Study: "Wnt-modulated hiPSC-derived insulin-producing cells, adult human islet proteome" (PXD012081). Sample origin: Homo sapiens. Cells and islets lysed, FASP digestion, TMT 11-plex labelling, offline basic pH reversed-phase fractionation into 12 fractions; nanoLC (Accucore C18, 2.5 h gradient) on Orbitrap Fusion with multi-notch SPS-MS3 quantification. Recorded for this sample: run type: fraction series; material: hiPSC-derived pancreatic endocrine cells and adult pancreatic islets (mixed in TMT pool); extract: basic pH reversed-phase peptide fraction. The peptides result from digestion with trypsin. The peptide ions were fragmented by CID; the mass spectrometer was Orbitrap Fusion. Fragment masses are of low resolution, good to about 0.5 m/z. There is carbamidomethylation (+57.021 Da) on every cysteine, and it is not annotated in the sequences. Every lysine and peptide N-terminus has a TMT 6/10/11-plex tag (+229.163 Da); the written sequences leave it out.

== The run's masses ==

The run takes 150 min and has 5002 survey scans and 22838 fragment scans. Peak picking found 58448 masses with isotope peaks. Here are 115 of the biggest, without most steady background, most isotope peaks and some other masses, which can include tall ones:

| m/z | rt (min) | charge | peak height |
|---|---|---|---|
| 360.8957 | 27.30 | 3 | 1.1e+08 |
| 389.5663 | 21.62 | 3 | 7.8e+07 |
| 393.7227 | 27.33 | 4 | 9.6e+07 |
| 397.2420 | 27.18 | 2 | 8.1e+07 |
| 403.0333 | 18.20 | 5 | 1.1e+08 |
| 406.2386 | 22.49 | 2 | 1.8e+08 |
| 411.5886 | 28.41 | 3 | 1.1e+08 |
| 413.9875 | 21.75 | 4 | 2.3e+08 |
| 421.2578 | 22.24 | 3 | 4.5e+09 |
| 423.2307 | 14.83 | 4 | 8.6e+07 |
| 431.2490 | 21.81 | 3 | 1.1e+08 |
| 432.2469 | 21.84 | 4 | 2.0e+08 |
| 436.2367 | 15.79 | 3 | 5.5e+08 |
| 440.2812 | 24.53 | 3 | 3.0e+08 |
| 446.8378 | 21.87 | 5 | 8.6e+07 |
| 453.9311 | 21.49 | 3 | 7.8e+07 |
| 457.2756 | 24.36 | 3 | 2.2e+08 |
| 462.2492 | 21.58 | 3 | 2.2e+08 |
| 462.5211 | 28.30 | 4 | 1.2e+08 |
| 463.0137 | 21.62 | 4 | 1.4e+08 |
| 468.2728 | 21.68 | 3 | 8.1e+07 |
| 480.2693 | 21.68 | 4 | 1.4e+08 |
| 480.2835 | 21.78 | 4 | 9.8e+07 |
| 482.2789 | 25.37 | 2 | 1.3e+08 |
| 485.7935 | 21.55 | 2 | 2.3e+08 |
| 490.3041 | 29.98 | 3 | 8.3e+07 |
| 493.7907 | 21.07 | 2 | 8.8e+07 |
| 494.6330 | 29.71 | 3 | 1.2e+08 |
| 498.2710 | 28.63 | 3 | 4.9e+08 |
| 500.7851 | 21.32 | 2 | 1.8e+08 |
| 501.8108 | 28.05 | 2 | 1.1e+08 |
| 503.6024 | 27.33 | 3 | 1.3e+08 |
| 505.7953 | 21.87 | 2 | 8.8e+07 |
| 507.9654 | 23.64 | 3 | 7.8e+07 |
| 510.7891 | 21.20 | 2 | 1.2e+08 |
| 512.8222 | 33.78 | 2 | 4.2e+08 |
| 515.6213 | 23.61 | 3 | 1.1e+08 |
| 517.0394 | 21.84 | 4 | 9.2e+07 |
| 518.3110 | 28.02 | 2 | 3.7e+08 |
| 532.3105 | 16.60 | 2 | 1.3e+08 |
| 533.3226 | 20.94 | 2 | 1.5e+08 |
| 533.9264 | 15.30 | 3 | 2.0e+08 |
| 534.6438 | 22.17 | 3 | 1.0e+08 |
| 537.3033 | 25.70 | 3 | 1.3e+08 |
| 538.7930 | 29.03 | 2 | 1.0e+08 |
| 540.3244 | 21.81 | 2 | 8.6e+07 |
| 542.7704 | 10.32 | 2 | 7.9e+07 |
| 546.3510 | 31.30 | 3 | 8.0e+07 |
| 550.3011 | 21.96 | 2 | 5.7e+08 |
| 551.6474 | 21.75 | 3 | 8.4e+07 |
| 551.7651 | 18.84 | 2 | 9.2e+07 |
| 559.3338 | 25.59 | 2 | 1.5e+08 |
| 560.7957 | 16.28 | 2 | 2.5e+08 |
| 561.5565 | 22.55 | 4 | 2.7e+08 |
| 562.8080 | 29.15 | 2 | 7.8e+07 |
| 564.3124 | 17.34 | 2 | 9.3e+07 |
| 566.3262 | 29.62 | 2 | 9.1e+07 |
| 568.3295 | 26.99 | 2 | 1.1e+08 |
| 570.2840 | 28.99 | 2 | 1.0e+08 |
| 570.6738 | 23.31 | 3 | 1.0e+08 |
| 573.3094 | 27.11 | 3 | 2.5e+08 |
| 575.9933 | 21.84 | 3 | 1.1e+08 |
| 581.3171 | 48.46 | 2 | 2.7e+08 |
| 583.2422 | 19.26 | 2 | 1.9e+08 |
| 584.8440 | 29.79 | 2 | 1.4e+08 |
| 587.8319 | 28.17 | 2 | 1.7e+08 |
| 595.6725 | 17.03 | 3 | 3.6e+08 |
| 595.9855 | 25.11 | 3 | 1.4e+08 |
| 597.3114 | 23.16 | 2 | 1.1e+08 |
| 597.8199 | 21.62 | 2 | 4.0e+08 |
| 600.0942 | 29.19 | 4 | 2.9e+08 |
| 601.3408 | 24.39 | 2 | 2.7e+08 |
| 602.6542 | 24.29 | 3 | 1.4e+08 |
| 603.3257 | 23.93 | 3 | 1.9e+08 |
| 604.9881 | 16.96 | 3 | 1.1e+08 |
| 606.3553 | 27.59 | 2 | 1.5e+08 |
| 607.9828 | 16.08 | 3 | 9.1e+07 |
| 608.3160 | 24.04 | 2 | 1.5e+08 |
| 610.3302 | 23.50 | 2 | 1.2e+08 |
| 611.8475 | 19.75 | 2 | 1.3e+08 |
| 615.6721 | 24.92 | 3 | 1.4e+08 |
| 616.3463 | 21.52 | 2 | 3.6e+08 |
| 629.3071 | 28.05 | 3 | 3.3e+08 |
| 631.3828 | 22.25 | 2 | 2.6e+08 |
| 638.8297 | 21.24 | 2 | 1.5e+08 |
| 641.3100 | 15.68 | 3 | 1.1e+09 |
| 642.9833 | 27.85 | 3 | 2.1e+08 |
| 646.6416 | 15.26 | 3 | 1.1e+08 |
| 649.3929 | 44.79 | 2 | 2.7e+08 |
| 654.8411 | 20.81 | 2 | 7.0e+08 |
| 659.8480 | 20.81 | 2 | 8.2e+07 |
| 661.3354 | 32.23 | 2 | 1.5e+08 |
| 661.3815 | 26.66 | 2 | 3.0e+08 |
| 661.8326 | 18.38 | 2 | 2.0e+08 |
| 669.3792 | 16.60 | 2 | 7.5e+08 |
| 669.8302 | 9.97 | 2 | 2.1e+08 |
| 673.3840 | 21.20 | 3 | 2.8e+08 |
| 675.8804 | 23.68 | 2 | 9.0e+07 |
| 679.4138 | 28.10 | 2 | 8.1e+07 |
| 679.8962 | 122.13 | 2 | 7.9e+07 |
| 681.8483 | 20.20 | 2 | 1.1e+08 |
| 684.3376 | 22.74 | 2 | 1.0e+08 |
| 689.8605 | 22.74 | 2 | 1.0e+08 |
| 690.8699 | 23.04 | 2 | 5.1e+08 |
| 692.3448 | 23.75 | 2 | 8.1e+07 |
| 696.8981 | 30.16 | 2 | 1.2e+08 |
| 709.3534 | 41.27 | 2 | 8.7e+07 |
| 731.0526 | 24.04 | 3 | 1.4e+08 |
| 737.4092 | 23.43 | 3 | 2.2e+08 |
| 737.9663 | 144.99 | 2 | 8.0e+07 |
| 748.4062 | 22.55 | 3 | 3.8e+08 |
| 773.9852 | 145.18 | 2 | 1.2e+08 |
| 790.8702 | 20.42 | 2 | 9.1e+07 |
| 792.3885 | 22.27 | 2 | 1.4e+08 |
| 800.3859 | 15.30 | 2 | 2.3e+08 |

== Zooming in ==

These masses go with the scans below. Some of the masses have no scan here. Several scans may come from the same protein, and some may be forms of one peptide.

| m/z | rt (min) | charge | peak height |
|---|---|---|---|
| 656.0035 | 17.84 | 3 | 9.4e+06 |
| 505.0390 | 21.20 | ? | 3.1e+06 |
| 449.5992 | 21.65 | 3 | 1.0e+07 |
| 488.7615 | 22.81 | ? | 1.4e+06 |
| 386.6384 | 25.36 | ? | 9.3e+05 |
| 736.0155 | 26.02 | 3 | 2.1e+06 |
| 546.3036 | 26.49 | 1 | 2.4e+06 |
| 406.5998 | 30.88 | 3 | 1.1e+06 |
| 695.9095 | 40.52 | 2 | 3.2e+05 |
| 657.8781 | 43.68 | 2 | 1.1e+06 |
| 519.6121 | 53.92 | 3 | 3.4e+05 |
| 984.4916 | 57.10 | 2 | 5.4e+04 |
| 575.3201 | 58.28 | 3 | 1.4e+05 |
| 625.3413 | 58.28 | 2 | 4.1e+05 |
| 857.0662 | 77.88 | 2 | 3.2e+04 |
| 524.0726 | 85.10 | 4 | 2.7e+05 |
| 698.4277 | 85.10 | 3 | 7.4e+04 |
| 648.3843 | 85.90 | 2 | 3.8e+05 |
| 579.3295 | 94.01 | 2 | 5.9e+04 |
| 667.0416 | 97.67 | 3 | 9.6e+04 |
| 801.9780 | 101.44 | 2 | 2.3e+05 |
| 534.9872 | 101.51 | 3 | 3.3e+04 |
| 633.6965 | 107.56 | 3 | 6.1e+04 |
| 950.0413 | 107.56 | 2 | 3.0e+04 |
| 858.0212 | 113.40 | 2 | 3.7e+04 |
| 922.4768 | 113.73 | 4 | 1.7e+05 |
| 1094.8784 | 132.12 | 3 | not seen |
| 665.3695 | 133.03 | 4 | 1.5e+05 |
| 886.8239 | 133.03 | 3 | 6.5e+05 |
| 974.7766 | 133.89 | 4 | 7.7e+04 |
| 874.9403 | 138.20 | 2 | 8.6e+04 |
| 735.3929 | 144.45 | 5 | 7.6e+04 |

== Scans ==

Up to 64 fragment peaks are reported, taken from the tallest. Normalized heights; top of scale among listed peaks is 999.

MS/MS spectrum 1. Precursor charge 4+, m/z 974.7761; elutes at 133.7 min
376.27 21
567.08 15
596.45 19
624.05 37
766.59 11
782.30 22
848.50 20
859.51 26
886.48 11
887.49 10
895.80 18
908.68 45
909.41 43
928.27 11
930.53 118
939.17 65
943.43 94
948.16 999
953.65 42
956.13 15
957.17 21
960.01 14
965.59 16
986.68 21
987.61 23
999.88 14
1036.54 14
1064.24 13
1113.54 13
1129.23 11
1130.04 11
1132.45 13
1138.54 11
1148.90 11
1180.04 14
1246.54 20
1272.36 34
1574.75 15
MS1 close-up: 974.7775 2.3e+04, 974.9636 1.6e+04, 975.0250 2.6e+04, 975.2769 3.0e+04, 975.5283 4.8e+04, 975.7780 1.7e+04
Call: no reliable match

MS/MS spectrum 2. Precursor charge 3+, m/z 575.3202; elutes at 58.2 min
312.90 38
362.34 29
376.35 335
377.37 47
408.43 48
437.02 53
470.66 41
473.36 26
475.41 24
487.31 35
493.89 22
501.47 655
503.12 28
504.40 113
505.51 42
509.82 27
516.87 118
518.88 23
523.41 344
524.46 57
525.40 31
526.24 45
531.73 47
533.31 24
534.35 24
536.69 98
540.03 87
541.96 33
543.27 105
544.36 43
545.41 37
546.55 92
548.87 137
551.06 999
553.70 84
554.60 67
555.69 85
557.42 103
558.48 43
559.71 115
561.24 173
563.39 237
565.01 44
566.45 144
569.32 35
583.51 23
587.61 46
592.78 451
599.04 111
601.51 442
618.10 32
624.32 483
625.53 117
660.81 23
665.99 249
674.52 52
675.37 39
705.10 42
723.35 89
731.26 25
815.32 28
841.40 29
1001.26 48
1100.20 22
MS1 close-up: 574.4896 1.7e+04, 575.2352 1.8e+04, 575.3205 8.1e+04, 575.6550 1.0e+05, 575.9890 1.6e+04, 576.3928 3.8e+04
Call: HFTAEGEVTFK
Estimated confidence: 98%
Ions assigned: y1 = 376.35; y1 isotope = 377.37; b5++ = 408.43; b7++ = 501.47; y2 = 523.41; y2 isotope = 524.46; y8-H2O++ = 546.55; b8++ = 551.06; y8++ = 555.69; b9++ = 601.51; y3 = 624.32; b10-H2O++ = 665.99; y4 = 723.35; b5 = 815.32

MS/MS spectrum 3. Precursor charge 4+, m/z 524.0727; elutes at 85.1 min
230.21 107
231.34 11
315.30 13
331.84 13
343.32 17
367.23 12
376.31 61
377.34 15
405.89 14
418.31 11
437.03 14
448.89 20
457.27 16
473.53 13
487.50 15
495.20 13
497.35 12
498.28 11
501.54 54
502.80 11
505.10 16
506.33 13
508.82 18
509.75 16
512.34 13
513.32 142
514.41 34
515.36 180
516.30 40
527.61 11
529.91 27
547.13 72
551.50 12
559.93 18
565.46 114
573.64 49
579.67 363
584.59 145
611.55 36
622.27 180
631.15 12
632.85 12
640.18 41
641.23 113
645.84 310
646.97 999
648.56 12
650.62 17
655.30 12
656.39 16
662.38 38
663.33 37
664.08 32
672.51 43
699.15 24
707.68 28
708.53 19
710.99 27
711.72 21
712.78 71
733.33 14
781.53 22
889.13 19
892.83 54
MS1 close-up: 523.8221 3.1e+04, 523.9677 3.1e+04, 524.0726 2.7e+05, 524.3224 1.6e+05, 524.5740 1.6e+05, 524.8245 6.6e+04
Call: IGDKEGALTAFRK
Estimated confidence: 99%
Ions assigned: y1 = 376.31; y1 isotope = 377.34; b5++ = 501.54; b3 or y2-NH3 = 515.36; b6++ = 529.91; y8++ = 547.13; b7++ or y11+++ = 565.46; y12+++ = 584.59; y9++ = 611.55; b8++ = 622.27; y3-NH3 = 662.38; b9++ = 672.51

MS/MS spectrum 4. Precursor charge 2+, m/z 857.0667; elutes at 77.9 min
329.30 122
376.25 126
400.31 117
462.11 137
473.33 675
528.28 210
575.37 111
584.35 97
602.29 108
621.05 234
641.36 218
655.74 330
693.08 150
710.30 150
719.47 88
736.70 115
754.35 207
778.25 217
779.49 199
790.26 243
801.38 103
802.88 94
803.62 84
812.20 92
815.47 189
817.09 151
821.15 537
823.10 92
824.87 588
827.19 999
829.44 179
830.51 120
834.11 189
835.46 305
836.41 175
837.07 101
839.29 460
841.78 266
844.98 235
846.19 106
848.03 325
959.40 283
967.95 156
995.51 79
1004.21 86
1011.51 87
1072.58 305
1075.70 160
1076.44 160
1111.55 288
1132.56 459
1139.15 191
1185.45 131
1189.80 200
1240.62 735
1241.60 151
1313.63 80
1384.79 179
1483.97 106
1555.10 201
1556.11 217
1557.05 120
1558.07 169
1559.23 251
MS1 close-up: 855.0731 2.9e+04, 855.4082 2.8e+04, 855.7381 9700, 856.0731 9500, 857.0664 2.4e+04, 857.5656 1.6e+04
Call: VAQILKEPK
Estimated confidence: 99%
Ions assigned: b1 = 329.30; y1 = 376.25; b2 = 400.31; y2 = 473.33; b3 = 528.28; y3 = 602.29; b4 = 641.36; y8++ = 693.08; b5 = 754.35; prec-H2O++ = 848.03; y4 = 959.40; y5 = 1072.58; b6 = 1111.55; y6 = 1185.45; b7 = 1240.62; b7 isotope = 1241.60; y7 = 1313.63; y8 = 1384.79

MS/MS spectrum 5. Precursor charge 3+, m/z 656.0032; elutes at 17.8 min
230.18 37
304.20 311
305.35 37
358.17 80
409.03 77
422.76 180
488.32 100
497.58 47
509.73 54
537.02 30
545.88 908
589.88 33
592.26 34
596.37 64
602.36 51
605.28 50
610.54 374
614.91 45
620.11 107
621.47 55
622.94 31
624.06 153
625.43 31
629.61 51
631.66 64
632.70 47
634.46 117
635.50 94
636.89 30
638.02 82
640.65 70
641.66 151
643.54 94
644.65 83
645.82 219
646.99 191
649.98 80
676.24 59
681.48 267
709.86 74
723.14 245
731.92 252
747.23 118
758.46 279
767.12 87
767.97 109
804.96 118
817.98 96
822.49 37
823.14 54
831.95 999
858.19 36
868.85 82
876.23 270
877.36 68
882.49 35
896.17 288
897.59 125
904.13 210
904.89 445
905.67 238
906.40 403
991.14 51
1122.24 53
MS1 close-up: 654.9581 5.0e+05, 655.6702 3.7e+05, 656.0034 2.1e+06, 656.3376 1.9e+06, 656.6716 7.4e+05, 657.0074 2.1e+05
Call: QKEMDEAATAEER
Estimated confidence: 99%
Ions assigned: y2 = 304.20; b1 = 358.17; b3++ = 422.76; b4++ = 488.32; b5++ = 545.88; y5 = 605.28; b6++ = 610.54; b7++ = 645.82; y6 = 676.24; b8++ = 681.48; b9++ = 731.92; y7 = 747.23; b10-H2O++ = 758.46; b10++ = 767.12; y12++ = 804.96; b11++ = 831.95; y8 = 876.23; y8 isotope = 877.36; b12++ = 896.17; y10 = 1122.24

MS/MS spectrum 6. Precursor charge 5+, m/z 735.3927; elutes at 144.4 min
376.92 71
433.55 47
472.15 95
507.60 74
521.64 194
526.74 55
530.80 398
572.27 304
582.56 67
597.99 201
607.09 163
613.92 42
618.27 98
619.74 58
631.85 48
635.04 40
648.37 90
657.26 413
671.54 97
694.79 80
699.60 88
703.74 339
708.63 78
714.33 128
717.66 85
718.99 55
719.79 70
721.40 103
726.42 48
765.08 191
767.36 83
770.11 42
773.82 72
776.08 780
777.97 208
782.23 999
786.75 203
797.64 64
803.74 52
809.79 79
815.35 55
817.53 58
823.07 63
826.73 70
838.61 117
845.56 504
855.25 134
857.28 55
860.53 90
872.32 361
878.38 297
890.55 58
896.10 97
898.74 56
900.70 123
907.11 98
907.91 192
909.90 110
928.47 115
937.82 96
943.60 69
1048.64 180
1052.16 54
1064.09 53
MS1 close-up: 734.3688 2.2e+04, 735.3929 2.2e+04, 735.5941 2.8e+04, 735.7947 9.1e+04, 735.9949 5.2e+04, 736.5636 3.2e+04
Call: GTDDLNPVTSTPAKPSSPPPEFSFNTPGK
Estimated confidence: 75%
Ions assigned: y2 = 433.55; y3 = 530.80; b4 = 618.27; y18+++ = 782.23; b6 = 845.56; y21+++ = 878.38; y15-H2O++ = 900.70; y15++ = 909.90; b14++ = 928.47; b17++ = 1064.09

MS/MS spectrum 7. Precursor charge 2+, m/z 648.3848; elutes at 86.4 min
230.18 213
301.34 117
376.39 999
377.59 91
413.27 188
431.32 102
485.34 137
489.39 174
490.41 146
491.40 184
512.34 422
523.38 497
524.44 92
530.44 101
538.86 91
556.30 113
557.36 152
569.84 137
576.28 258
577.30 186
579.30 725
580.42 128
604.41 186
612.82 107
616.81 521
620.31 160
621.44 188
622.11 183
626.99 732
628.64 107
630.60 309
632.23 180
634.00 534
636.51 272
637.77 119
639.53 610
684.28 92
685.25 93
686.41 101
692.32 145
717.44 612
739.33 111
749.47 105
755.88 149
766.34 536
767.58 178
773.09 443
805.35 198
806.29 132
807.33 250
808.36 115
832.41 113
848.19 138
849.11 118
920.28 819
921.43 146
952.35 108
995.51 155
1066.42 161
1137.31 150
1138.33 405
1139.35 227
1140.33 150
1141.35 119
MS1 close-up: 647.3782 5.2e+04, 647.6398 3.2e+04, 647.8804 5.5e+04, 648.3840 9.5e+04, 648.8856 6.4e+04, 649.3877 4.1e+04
Call: AYDLLDK
Estimated confidence: 98%
Ions assigned: b1 = 301.34; y1 = 376.39; y1 isotope = 377.59; y2 = 491.40; b3 = 579.30; b3 isotope = 580.42; y3 = 604.41; prec-H2O++ = 639.53; b4 = 692.32; y4 = 717.44; b5 = 805.35; b5 isotope = 806.29; y5 = 832.41; b6 = 920.28; b6 isotope = 921.43; y6 = 995.51

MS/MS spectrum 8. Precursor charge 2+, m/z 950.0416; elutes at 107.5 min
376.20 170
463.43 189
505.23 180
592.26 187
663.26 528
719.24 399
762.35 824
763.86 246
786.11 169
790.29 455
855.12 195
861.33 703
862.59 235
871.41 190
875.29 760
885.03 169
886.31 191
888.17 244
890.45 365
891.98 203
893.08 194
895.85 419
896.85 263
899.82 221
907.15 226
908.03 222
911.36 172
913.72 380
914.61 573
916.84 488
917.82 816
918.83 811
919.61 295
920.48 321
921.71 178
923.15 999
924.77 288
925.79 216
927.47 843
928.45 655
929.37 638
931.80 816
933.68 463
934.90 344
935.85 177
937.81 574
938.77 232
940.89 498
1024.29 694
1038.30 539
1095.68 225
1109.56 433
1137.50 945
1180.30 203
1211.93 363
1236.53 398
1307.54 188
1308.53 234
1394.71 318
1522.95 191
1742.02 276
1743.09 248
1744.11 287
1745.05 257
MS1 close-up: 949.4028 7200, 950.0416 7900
Call: FQSAVLYAAQQSK
Estimated confidence: 99%
Ions assigned: y1 = 376.20; b2 = 505.23; b3 = 592.26; b4 = 663.26; y4 = 719.24; b5 = 762.35; y5 = 790.29; y6 = 861.33; b6 = 875.29; prec-H2O++ = 940.89; y7 = 1024.29; b7 = 1038.30; b8 = 1109.56; y8 = 1137.50; b9 = 1180.30; y9 = 1236.53; y10 = 1307.54; b10 = 1308.53; y11 = 1394.71

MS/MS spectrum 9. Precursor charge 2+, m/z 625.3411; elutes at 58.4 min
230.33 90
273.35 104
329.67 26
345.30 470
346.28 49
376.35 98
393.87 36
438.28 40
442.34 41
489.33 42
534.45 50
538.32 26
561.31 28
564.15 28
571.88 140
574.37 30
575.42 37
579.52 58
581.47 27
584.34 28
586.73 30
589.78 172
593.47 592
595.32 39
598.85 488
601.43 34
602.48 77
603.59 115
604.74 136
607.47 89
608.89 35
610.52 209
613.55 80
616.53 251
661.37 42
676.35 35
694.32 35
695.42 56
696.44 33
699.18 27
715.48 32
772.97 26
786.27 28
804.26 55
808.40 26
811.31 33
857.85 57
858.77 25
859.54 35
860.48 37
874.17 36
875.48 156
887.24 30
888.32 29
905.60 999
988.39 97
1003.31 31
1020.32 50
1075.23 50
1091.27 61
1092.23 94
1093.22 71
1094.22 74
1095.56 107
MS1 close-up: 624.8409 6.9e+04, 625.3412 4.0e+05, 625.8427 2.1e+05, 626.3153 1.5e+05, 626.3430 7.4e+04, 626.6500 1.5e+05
Call: DPFSQALSR
Estimated confidence: 99%
Ions assigned: b1 = 345.30; b2 = 442.34; a3 = 561.31; y5 = 574.37; prec-H2O++ = 616.53; y6 = 661.37; b4 = 676.35; b6 = 875.48; y8 = 905.60

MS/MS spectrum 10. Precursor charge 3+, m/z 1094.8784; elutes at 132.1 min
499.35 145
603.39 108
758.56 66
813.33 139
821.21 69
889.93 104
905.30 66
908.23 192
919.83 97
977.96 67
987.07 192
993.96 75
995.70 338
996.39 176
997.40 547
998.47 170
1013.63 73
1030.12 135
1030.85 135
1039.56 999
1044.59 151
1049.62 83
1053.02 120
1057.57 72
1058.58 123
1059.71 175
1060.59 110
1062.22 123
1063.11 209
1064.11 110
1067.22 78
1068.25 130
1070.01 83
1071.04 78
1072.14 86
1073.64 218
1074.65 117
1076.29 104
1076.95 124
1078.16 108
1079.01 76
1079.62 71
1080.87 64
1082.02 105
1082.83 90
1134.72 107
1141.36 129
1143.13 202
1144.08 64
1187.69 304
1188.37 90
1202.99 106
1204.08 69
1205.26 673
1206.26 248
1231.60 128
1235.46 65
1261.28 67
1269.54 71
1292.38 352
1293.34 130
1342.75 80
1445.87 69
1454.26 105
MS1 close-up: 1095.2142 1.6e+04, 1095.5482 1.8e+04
Call: M(+15.99)QN(+0.98)NSSPSISPNTSFTSDGSPSPLGGIK
Estimated confidence: 40%
Not ruled out: M(+15.99)QNN(+0.98)SSPSISPNTSFTSDGSPSPLGGIK (confidence 35%); M(+15.99)Q(+0.98)NNSSPSISPNTSFTSDGSPSPLGGIK (confidence 10%)
Positional isomers that this scan does not fully resolve.
Ions assigned for the first candidate: y8++ = 499.35; y6 = 813.33; b5 = 821.21; b6 = 908.23; b15++ = 919.83; y18++ = 995.70; y8 = 997.40; y8 isotope = 998.47; b17++ = 1013.63; y19++ = 1039.56; y10 = 1141.36; y22++ = 1187.69; b9 = 1205.26; b9 isotope = 1206.26; y23++ = 1231.60; b22++ = 1235.46; b10 = 1292.38; b10 isotope = 1293.34; b27++ = 1454.26

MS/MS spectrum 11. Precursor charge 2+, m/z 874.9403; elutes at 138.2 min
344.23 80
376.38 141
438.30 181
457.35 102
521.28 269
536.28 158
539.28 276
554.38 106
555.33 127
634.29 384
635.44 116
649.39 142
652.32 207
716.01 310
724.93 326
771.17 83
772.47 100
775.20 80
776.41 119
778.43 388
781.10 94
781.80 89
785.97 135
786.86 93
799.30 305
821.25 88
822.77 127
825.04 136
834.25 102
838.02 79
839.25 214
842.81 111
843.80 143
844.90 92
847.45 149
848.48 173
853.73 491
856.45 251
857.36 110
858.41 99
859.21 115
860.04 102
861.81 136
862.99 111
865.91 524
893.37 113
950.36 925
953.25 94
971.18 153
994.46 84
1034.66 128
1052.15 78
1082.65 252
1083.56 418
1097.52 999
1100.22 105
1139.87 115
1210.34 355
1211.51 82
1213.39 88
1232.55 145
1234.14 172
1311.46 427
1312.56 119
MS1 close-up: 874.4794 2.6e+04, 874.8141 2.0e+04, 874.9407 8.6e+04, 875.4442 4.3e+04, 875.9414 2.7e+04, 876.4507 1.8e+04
Call: unidentified

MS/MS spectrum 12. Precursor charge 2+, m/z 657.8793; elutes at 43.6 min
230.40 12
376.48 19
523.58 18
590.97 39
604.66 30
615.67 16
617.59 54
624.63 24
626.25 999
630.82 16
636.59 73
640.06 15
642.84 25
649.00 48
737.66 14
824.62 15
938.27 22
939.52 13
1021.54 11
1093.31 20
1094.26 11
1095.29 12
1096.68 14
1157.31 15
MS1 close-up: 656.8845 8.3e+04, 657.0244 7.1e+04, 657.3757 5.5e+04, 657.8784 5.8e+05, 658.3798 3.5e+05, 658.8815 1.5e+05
Call: M(+15.99)NSLTFK
Estimated confidence: 90%
Ions assigned: y1 = 376.48; y2 = 523.58; y3 = 624.63; prec-H2O++ = 649.00

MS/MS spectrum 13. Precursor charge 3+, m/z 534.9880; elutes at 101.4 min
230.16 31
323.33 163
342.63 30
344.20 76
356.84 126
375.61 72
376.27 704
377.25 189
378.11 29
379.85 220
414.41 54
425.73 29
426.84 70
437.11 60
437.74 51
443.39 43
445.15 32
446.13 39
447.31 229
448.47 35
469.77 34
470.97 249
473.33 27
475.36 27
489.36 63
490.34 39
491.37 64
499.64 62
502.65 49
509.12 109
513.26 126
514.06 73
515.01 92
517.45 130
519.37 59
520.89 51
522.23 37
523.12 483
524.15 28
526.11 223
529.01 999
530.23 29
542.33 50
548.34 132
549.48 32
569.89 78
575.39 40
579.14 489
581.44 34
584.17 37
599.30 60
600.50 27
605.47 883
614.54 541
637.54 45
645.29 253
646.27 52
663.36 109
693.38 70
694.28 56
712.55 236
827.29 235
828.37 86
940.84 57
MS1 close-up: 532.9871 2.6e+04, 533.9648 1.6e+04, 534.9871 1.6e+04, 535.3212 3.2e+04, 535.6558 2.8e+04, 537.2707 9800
Call: NVVGIDLDTAK
Estimated confidence: 99%
Ions assigned: b1 = 344.20; b5++ = 356.84; y1 = 376.27; y1 isotope = 377.25; y5-H2O++ = 379.85; b2 = 443.39; y2 = 447.31; y2 isotope = 448.47; b7++ = 470.97; prec-H2O+++ = 529.01; b3 = 542.33; y3 = 548.34; y3 isotope = 549.48; b9++ = 579.14; b4 = 599.30; b4 isotope = 600.50; b10-H2O++ = 605.47; b10++ = 614.54; y4-H2O = 645.29; y4-H2O isotope = 646.27; y4 = 663.36; b5 = 712.55

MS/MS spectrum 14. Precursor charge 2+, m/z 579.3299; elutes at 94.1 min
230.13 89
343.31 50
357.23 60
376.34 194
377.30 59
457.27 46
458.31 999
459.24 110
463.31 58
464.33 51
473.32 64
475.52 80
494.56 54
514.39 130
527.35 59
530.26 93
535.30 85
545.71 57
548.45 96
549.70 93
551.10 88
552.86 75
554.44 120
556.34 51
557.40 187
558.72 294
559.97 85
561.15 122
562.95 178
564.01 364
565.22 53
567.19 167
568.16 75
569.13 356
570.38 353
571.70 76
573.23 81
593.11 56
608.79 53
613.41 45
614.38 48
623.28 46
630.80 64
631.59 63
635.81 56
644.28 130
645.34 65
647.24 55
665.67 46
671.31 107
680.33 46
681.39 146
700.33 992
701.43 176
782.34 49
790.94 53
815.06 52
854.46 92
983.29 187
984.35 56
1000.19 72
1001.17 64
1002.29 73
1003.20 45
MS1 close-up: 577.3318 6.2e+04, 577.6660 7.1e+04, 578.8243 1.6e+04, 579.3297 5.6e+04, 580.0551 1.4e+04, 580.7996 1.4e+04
Call: LDWPIER
Estimated confidence: 90%
Ions assigned: b1 = 343.31; b2 = 458.31; b2 isotope = 459.24; y4 = 514.39; prec-H2O++ = 570.38; b3 = 644.28; b3 isotope = 645.34; y5 = 700.33; y5 isotope = 701.43; b5 = 854.46; b6 = 983.29; b6 isotope = 984.35

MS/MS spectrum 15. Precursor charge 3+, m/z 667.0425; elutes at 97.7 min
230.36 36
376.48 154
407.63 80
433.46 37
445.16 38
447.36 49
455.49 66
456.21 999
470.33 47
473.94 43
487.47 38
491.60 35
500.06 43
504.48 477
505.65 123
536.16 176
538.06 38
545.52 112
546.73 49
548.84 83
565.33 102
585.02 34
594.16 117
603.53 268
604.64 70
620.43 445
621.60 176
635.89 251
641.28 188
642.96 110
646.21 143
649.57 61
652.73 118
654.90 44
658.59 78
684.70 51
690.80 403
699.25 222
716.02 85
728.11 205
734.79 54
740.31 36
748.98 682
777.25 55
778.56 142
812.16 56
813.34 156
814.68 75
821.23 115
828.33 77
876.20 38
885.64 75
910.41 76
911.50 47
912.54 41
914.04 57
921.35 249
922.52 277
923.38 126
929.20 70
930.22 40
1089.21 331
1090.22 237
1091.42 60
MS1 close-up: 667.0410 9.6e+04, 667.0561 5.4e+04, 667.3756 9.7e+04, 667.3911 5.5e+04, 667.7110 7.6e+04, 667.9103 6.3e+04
Call: YQVPPDCPPLVQK
Estimated confidence: 99%
Ions assigned: y1 = 376.48; y6++ = 456.21; y2-NH3 = 487.47; y2 = 504.48; y2 isotope = 505.65; y7++ = 536.16; b7++ = 545.52; b8++ = 594.16; y3 = 603.53; y3 isotope = 604.64; b3 = 620.43; b3 isotope = 621.60; y10++ = 690.80; b10++ = 699.25; b5 = 814.68

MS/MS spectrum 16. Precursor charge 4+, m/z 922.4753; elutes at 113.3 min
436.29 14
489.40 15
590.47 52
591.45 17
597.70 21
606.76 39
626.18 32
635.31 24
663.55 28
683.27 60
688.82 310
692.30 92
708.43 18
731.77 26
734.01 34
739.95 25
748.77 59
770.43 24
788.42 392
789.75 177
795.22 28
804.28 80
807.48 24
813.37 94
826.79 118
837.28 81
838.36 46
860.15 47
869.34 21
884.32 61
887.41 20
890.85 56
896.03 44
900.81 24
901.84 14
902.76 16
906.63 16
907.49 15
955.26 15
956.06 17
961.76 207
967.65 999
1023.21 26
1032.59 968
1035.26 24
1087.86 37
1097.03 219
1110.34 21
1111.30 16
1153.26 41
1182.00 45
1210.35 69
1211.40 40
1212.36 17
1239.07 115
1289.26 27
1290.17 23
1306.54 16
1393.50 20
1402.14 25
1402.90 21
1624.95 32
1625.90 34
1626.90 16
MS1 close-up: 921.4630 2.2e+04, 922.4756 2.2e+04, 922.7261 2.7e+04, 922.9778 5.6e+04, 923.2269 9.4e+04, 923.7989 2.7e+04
Call: TASTPTPPQTGGGLEPQANGETPQ(+0.98)VAVIVRPDDR
Estimated confidence: 45%
Not ruled out: TASTPTPPQTGGGLEPQAN(+0.98)GETPQVAVIVRPDDR (confidence 35%)
Positional isomers that this scan does not fully resolve.
Ions assigned for the first candidate: b4 = 590.47; b4 isotope = 591.45; y19+++ = 688.82; y13++ = 734.01; b6-H2O = 770.43; b6 = 788.42; b15++ = 813.37; y15++ = 826.79; y28+++ = 967.65; y20++ = 1097.03; y24++ = 1239.07; y25++ = 1289.26; b15 = 1624.95; b15 isotope = 1625.90

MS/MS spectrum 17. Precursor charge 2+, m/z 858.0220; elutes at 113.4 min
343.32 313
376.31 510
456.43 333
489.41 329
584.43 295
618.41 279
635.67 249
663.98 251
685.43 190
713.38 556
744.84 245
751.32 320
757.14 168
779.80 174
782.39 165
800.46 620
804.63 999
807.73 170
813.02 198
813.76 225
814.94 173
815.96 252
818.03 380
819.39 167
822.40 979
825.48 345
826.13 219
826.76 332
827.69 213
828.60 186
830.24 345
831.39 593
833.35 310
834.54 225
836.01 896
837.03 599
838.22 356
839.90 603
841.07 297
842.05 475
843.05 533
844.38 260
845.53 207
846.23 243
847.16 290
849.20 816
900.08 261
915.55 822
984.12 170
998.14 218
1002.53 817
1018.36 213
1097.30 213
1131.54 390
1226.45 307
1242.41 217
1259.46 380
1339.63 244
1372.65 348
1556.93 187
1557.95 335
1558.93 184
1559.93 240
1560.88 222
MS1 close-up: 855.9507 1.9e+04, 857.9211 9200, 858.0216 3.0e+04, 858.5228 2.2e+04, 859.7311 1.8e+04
Call: LIQESPTVELK
Estimated confidence: 99%
Ions assigned: b1 = 343.32; y1 = 376.31; b2 = 456.43; y2 = 489.41; b3 = 584.43; y3 = 618.41; a4 = 685.43; b4 = 713.38; b5-H2O = 782.39; b5 = 800.46; prec-H2O++ = 849.20; y6 = 915.55; y7 = 1002.53; y8 = 1131.54; b9 = 1226.45; y9 = 1259.46; b10 = 1339.63; y10 = 1372.65

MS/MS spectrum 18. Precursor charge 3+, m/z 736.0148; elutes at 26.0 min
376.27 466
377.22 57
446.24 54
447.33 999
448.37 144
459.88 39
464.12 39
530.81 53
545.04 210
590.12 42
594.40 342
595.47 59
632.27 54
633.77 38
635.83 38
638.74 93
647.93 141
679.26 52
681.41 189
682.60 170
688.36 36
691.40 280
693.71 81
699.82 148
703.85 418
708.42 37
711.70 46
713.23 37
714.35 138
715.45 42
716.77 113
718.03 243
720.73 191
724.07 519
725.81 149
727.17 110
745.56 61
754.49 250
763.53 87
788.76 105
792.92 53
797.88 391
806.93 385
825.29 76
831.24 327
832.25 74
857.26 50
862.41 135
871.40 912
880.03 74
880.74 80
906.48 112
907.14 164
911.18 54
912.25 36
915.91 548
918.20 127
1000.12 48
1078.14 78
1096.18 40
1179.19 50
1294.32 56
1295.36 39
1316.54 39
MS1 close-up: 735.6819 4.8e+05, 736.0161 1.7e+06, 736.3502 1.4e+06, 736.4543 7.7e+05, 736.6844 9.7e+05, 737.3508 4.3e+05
Call: DAESAQSCTDSSGSFAK
Estimated confidence: 99%
Ions assigned: y1 = 376.27; y1 isotope = 377.22; y2 = 447.33; y2 isotope = 448.37; b8-H2O++ = 530.81; y3 = 594.40; y3 isotope = 595.47; b4 = 632.27; y10-H2O++ = 635.83; b10-H2O++ = 638.74; b10++ = 647.93; y4 = 681.41; y11++ = 688.36; b11++ = 691.40; b12-H2O++ = 725.81; b13-H2O++ = 754.49; b13++ = 763.53; b14-H2O++ = 797.88; b14++ = 806.93; y14++ = 831.24; b15-H2O++ = 871.40; b16-H2O++ = 907.14; b16++ = 915.91

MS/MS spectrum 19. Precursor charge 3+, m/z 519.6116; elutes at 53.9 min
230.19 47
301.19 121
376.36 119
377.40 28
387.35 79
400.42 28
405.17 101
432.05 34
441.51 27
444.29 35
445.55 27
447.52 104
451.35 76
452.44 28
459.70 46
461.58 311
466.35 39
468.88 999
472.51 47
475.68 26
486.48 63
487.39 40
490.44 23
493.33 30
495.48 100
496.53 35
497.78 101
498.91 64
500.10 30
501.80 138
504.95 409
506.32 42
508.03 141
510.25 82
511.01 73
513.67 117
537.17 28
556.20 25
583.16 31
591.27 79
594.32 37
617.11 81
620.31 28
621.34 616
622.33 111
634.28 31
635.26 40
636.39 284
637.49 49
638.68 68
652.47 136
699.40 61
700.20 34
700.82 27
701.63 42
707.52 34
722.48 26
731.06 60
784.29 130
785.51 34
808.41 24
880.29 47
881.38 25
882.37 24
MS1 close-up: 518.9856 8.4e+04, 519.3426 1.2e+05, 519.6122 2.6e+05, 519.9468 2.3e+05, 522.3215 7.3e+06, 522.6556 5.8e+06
Call: YLDYHMEK
Estimated confidence: 99%
Ions assigned: y1 = 376.36; y1 isotope = 377.40; y4++ = 387.35; b5++ = 461.58; y5++ = 468.88; b2 = 506.32; prec-H2O+++ = 513.67; b3 = 621.34; b3 isotope = 622.33; y3 = 636.39; y3 isotope = 637.49; b4 = 784.29

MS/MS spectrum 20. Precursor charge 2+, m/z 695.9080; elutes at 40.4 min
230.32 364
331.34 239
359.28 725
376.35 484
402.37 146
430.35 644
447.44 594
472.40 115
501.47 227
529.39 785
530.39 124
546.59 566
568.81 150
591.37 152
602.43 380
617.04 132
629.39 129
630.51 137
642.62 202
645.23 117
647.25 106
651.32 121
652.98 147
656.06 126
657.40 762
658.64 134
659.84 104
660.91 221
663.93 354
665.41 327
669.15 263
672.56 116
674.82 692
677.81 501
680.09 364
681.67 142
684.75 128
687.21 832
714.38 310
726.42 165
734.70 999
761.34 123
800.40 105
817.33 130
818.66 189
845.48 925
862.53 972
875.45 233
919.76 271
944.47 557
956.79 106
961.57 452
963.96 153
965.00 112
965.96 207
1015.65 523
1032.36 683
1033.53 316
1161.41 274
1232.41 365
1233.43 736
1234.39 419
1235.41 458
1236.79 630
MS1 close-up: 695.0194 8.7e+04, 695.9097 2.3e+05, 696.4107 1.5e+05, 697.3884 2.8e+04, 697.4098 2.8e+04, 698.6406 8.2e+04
Call: EAVQGMVAK
Estimated confidence: 99%
Ions assigned: a1 = 331.34; b1 = 359.28; y1 = 376.35; a2 = 402.37; b2 = 430.35; y2 = 447.44; a3 = 501.47; b3 = 529.39; b3 isotope = 530.39; y3 = 546.59; b4 = 657.40; prec-H2O++ = 687.21; b5 = 714.38; y5 = 734.70; b6 = 845.48; y6 = 862.53; b7 = 944.47; y7 = 961.57; b8 = 1015.65

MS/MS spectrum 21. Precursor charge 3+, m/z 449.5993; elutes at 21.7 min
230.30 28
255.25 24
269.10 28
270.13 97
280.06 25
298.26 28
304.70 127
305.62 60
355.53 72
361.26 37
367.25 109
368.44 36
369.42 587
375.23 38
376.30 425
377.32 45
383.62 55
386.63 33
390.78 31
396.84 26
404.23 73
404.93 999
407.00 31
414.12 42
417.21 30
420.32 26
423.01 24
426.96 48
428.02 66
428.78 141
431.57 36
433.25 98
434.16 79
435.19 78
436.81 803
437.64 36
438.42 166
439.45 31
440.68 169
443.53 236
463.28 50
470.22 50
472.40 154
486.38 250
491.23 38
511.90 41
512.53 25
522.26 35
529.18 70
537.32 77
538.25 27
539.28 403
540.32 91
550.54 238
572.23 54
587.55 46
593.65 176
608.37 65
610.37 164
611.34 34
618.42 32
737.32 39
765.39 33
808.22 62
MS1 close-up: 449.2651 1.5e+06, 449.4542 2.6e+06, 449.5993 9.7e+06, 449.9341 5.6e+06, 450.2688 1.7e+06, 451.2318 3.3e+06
Call: HGLAEAYK
Estimated confidence: 99%
Ions assigned: y2++ = 270.13; b4++ = 304.70; b1 = 367.25; b1 isotope = 368.44; b5++ = 369.42; y1 = 376.30; y1 isotope = 377.32; b6++ = 404.93; b7++ = 486.38; y2-NH3 = 522.26; b3 = 537.32; b3 isotope = 538.25; y2 = 539.28; y2 isotope = 540.32; b4 = 608.37; y3 = 610.37; y3 isotope = 611.34; b5 = 737.32

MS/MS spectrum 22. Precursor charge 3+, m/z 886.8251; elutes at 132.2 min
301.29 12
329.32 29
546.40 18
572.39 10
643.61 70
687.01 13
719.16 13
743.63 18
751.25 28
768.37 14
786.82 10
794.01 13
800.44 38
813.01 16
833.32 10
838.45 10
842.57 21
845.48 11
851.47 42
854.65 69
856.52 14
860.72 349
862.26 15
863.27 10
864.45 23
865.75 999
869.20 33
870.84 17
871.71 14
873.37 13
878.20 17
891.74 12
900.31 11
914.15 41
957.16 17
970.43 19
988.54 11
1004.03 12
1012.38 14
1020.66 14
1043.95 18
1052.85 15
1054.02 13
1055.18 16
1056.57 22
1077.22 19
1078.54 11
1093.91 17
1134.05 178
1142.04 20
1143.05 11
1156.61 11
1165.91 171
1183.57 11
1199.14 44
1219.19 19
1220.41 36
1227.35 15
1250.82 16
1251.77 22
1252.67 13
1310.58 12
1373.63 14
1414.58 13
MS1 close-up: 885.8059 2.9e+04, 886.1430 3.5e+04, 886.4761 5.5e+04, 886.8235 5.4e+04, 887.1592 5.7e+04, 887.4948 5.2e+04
Call: VPEEEKDTNVQVLM(+15.99)VLGAGR
Estimated confidence: 99%
Ions assigned: b1 = 329.32; b7++ = 643.61; b9++ = 751.25; b10++ = 800.44; b11++ = 864.45; b12++ = 914.15; y19++ = 1165.91

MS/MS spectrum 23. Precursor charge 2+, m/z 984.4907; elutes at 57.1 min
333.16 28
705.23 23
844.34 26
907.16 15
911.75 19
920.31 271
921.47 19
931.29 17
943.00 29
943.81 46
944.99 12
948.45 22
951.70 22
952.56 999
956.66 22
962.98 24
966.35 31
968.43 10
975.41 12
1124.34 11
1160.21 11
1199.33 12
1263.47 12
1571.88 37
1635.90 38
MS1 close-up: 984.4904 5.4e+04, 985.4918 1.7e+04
Call: NM(+15.99)GM(+15.99)IVINEGSLDGTR
Estimated confidence: 90%
Ions assigned: y3 = 333.16; y7 = 705.23; y9 = 948.45; b9 = 1263.47; b13 = 1635.90

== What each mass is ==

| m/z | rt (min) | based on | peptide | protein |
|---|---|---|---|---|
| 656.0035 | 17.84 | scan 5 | QKEMDEAATAEER | EIF4G1 |
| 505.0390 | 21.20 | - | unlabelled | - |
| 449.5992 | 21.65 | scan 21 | HGLAEAYK | SEMA6D |
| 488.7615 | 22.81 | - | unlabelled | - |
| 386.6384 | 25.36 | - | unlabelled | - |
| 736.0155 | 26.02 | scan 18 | DAESAQSCTDSSGSFAK | SEMA6D |
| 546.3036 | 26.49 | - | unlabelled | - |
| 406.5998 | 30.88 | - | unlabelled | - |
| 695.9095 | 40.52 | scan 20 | EAVQGMVAK | CACNA2D2 |
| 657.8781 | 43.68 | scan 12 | M(+15.99)NSLTFK | DOCK7 |
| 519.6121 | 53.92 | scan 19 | YLDYHMEK | AS3MT |
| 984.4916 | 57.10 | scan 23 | NM(+15.99)GM(+15.99)IVINEGSLDGTR | ATP8A1 |
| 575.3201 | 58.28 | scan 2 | HFTAEGEVTFK | HSP90B1 (or a close relative) |
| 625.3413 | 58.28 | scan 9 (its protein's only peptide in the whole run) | DPFSQALSR | ESS2 (rests on one peptide) |
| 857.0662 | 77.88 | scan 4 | VAQILKEPK | ATP5PO |
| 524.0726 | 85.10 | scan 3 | IGDKEGALTAFRK | PSMD6 |
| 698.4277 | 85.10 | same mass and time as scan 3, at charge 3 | IGDKEGALTAFRK | PSMD6 |
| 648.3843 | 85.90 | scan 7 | AYDLLDK | HEATR1 (or a close relative) |
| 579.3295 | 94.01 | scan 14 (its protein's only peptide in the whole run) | LDWPIER | SHKBP1 (rests on one peptide) |
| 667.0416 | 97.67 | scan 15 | YQVPPDCPPLVQK | MANBA |
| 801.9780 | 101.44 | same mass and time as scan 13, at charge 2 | NVVGIDLDTAK | KDM3A |
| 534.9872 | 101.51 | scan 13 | NVVGIDLDTAK | KDM3A |
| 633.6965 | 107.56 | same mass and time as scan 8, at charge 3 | FQSAVLYAAQQSK | MANBA |
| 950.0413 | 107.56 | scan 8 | FQSAVLYAAQQSK | MANBA |
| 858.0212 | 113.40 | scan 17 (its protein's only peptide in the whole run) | LIQESPTVELK | CEP57 (rests on one peptide) |
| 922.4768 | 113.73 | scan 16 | TASTPTPPQTGGGLEPQANGETPQ(+0.98)VAVIVRPDDR (only a guess) | EIF4G1, if the peptide is right |
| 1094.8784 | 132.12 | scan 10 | M(+15.99)QN(+0.98)NSSPSISPNTSFTSDGSPSPLGGIK (site uncertain) | XRN2 |
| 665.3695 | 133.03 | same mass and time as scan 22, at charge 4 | VPEEEKDTNVQVLM(+15.99)VLGAGR | PRMT5 |
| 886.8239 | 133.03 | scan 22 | VPEEEKDTNVQVLM(+15.99)VLGAGR | PRMT5 |
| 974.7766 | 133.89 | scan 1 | unlabelled | - |
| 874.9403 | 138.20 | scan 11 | unlabelled | - |
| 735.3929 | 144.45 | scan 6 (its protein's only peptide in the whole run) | GTDDLNPVTSTPAKPSSPPPEFSFNTPGK (uncertain) | SLC30A6, if the peptide is right (rests on one peptide) |

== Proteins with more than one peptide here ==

- Scans 8 and 15: 2 peptides of Beta-mannosidase (MANBA, O00462). These scans cover residues 144-156 and 161-173 of its 879 residues.
- Scans 18 and 21: 2 peptides of Semaphorin-6D (SEMA6D, Q8NFY4). These scans cover residues 373-380 and 700-716 of its 1073 residues.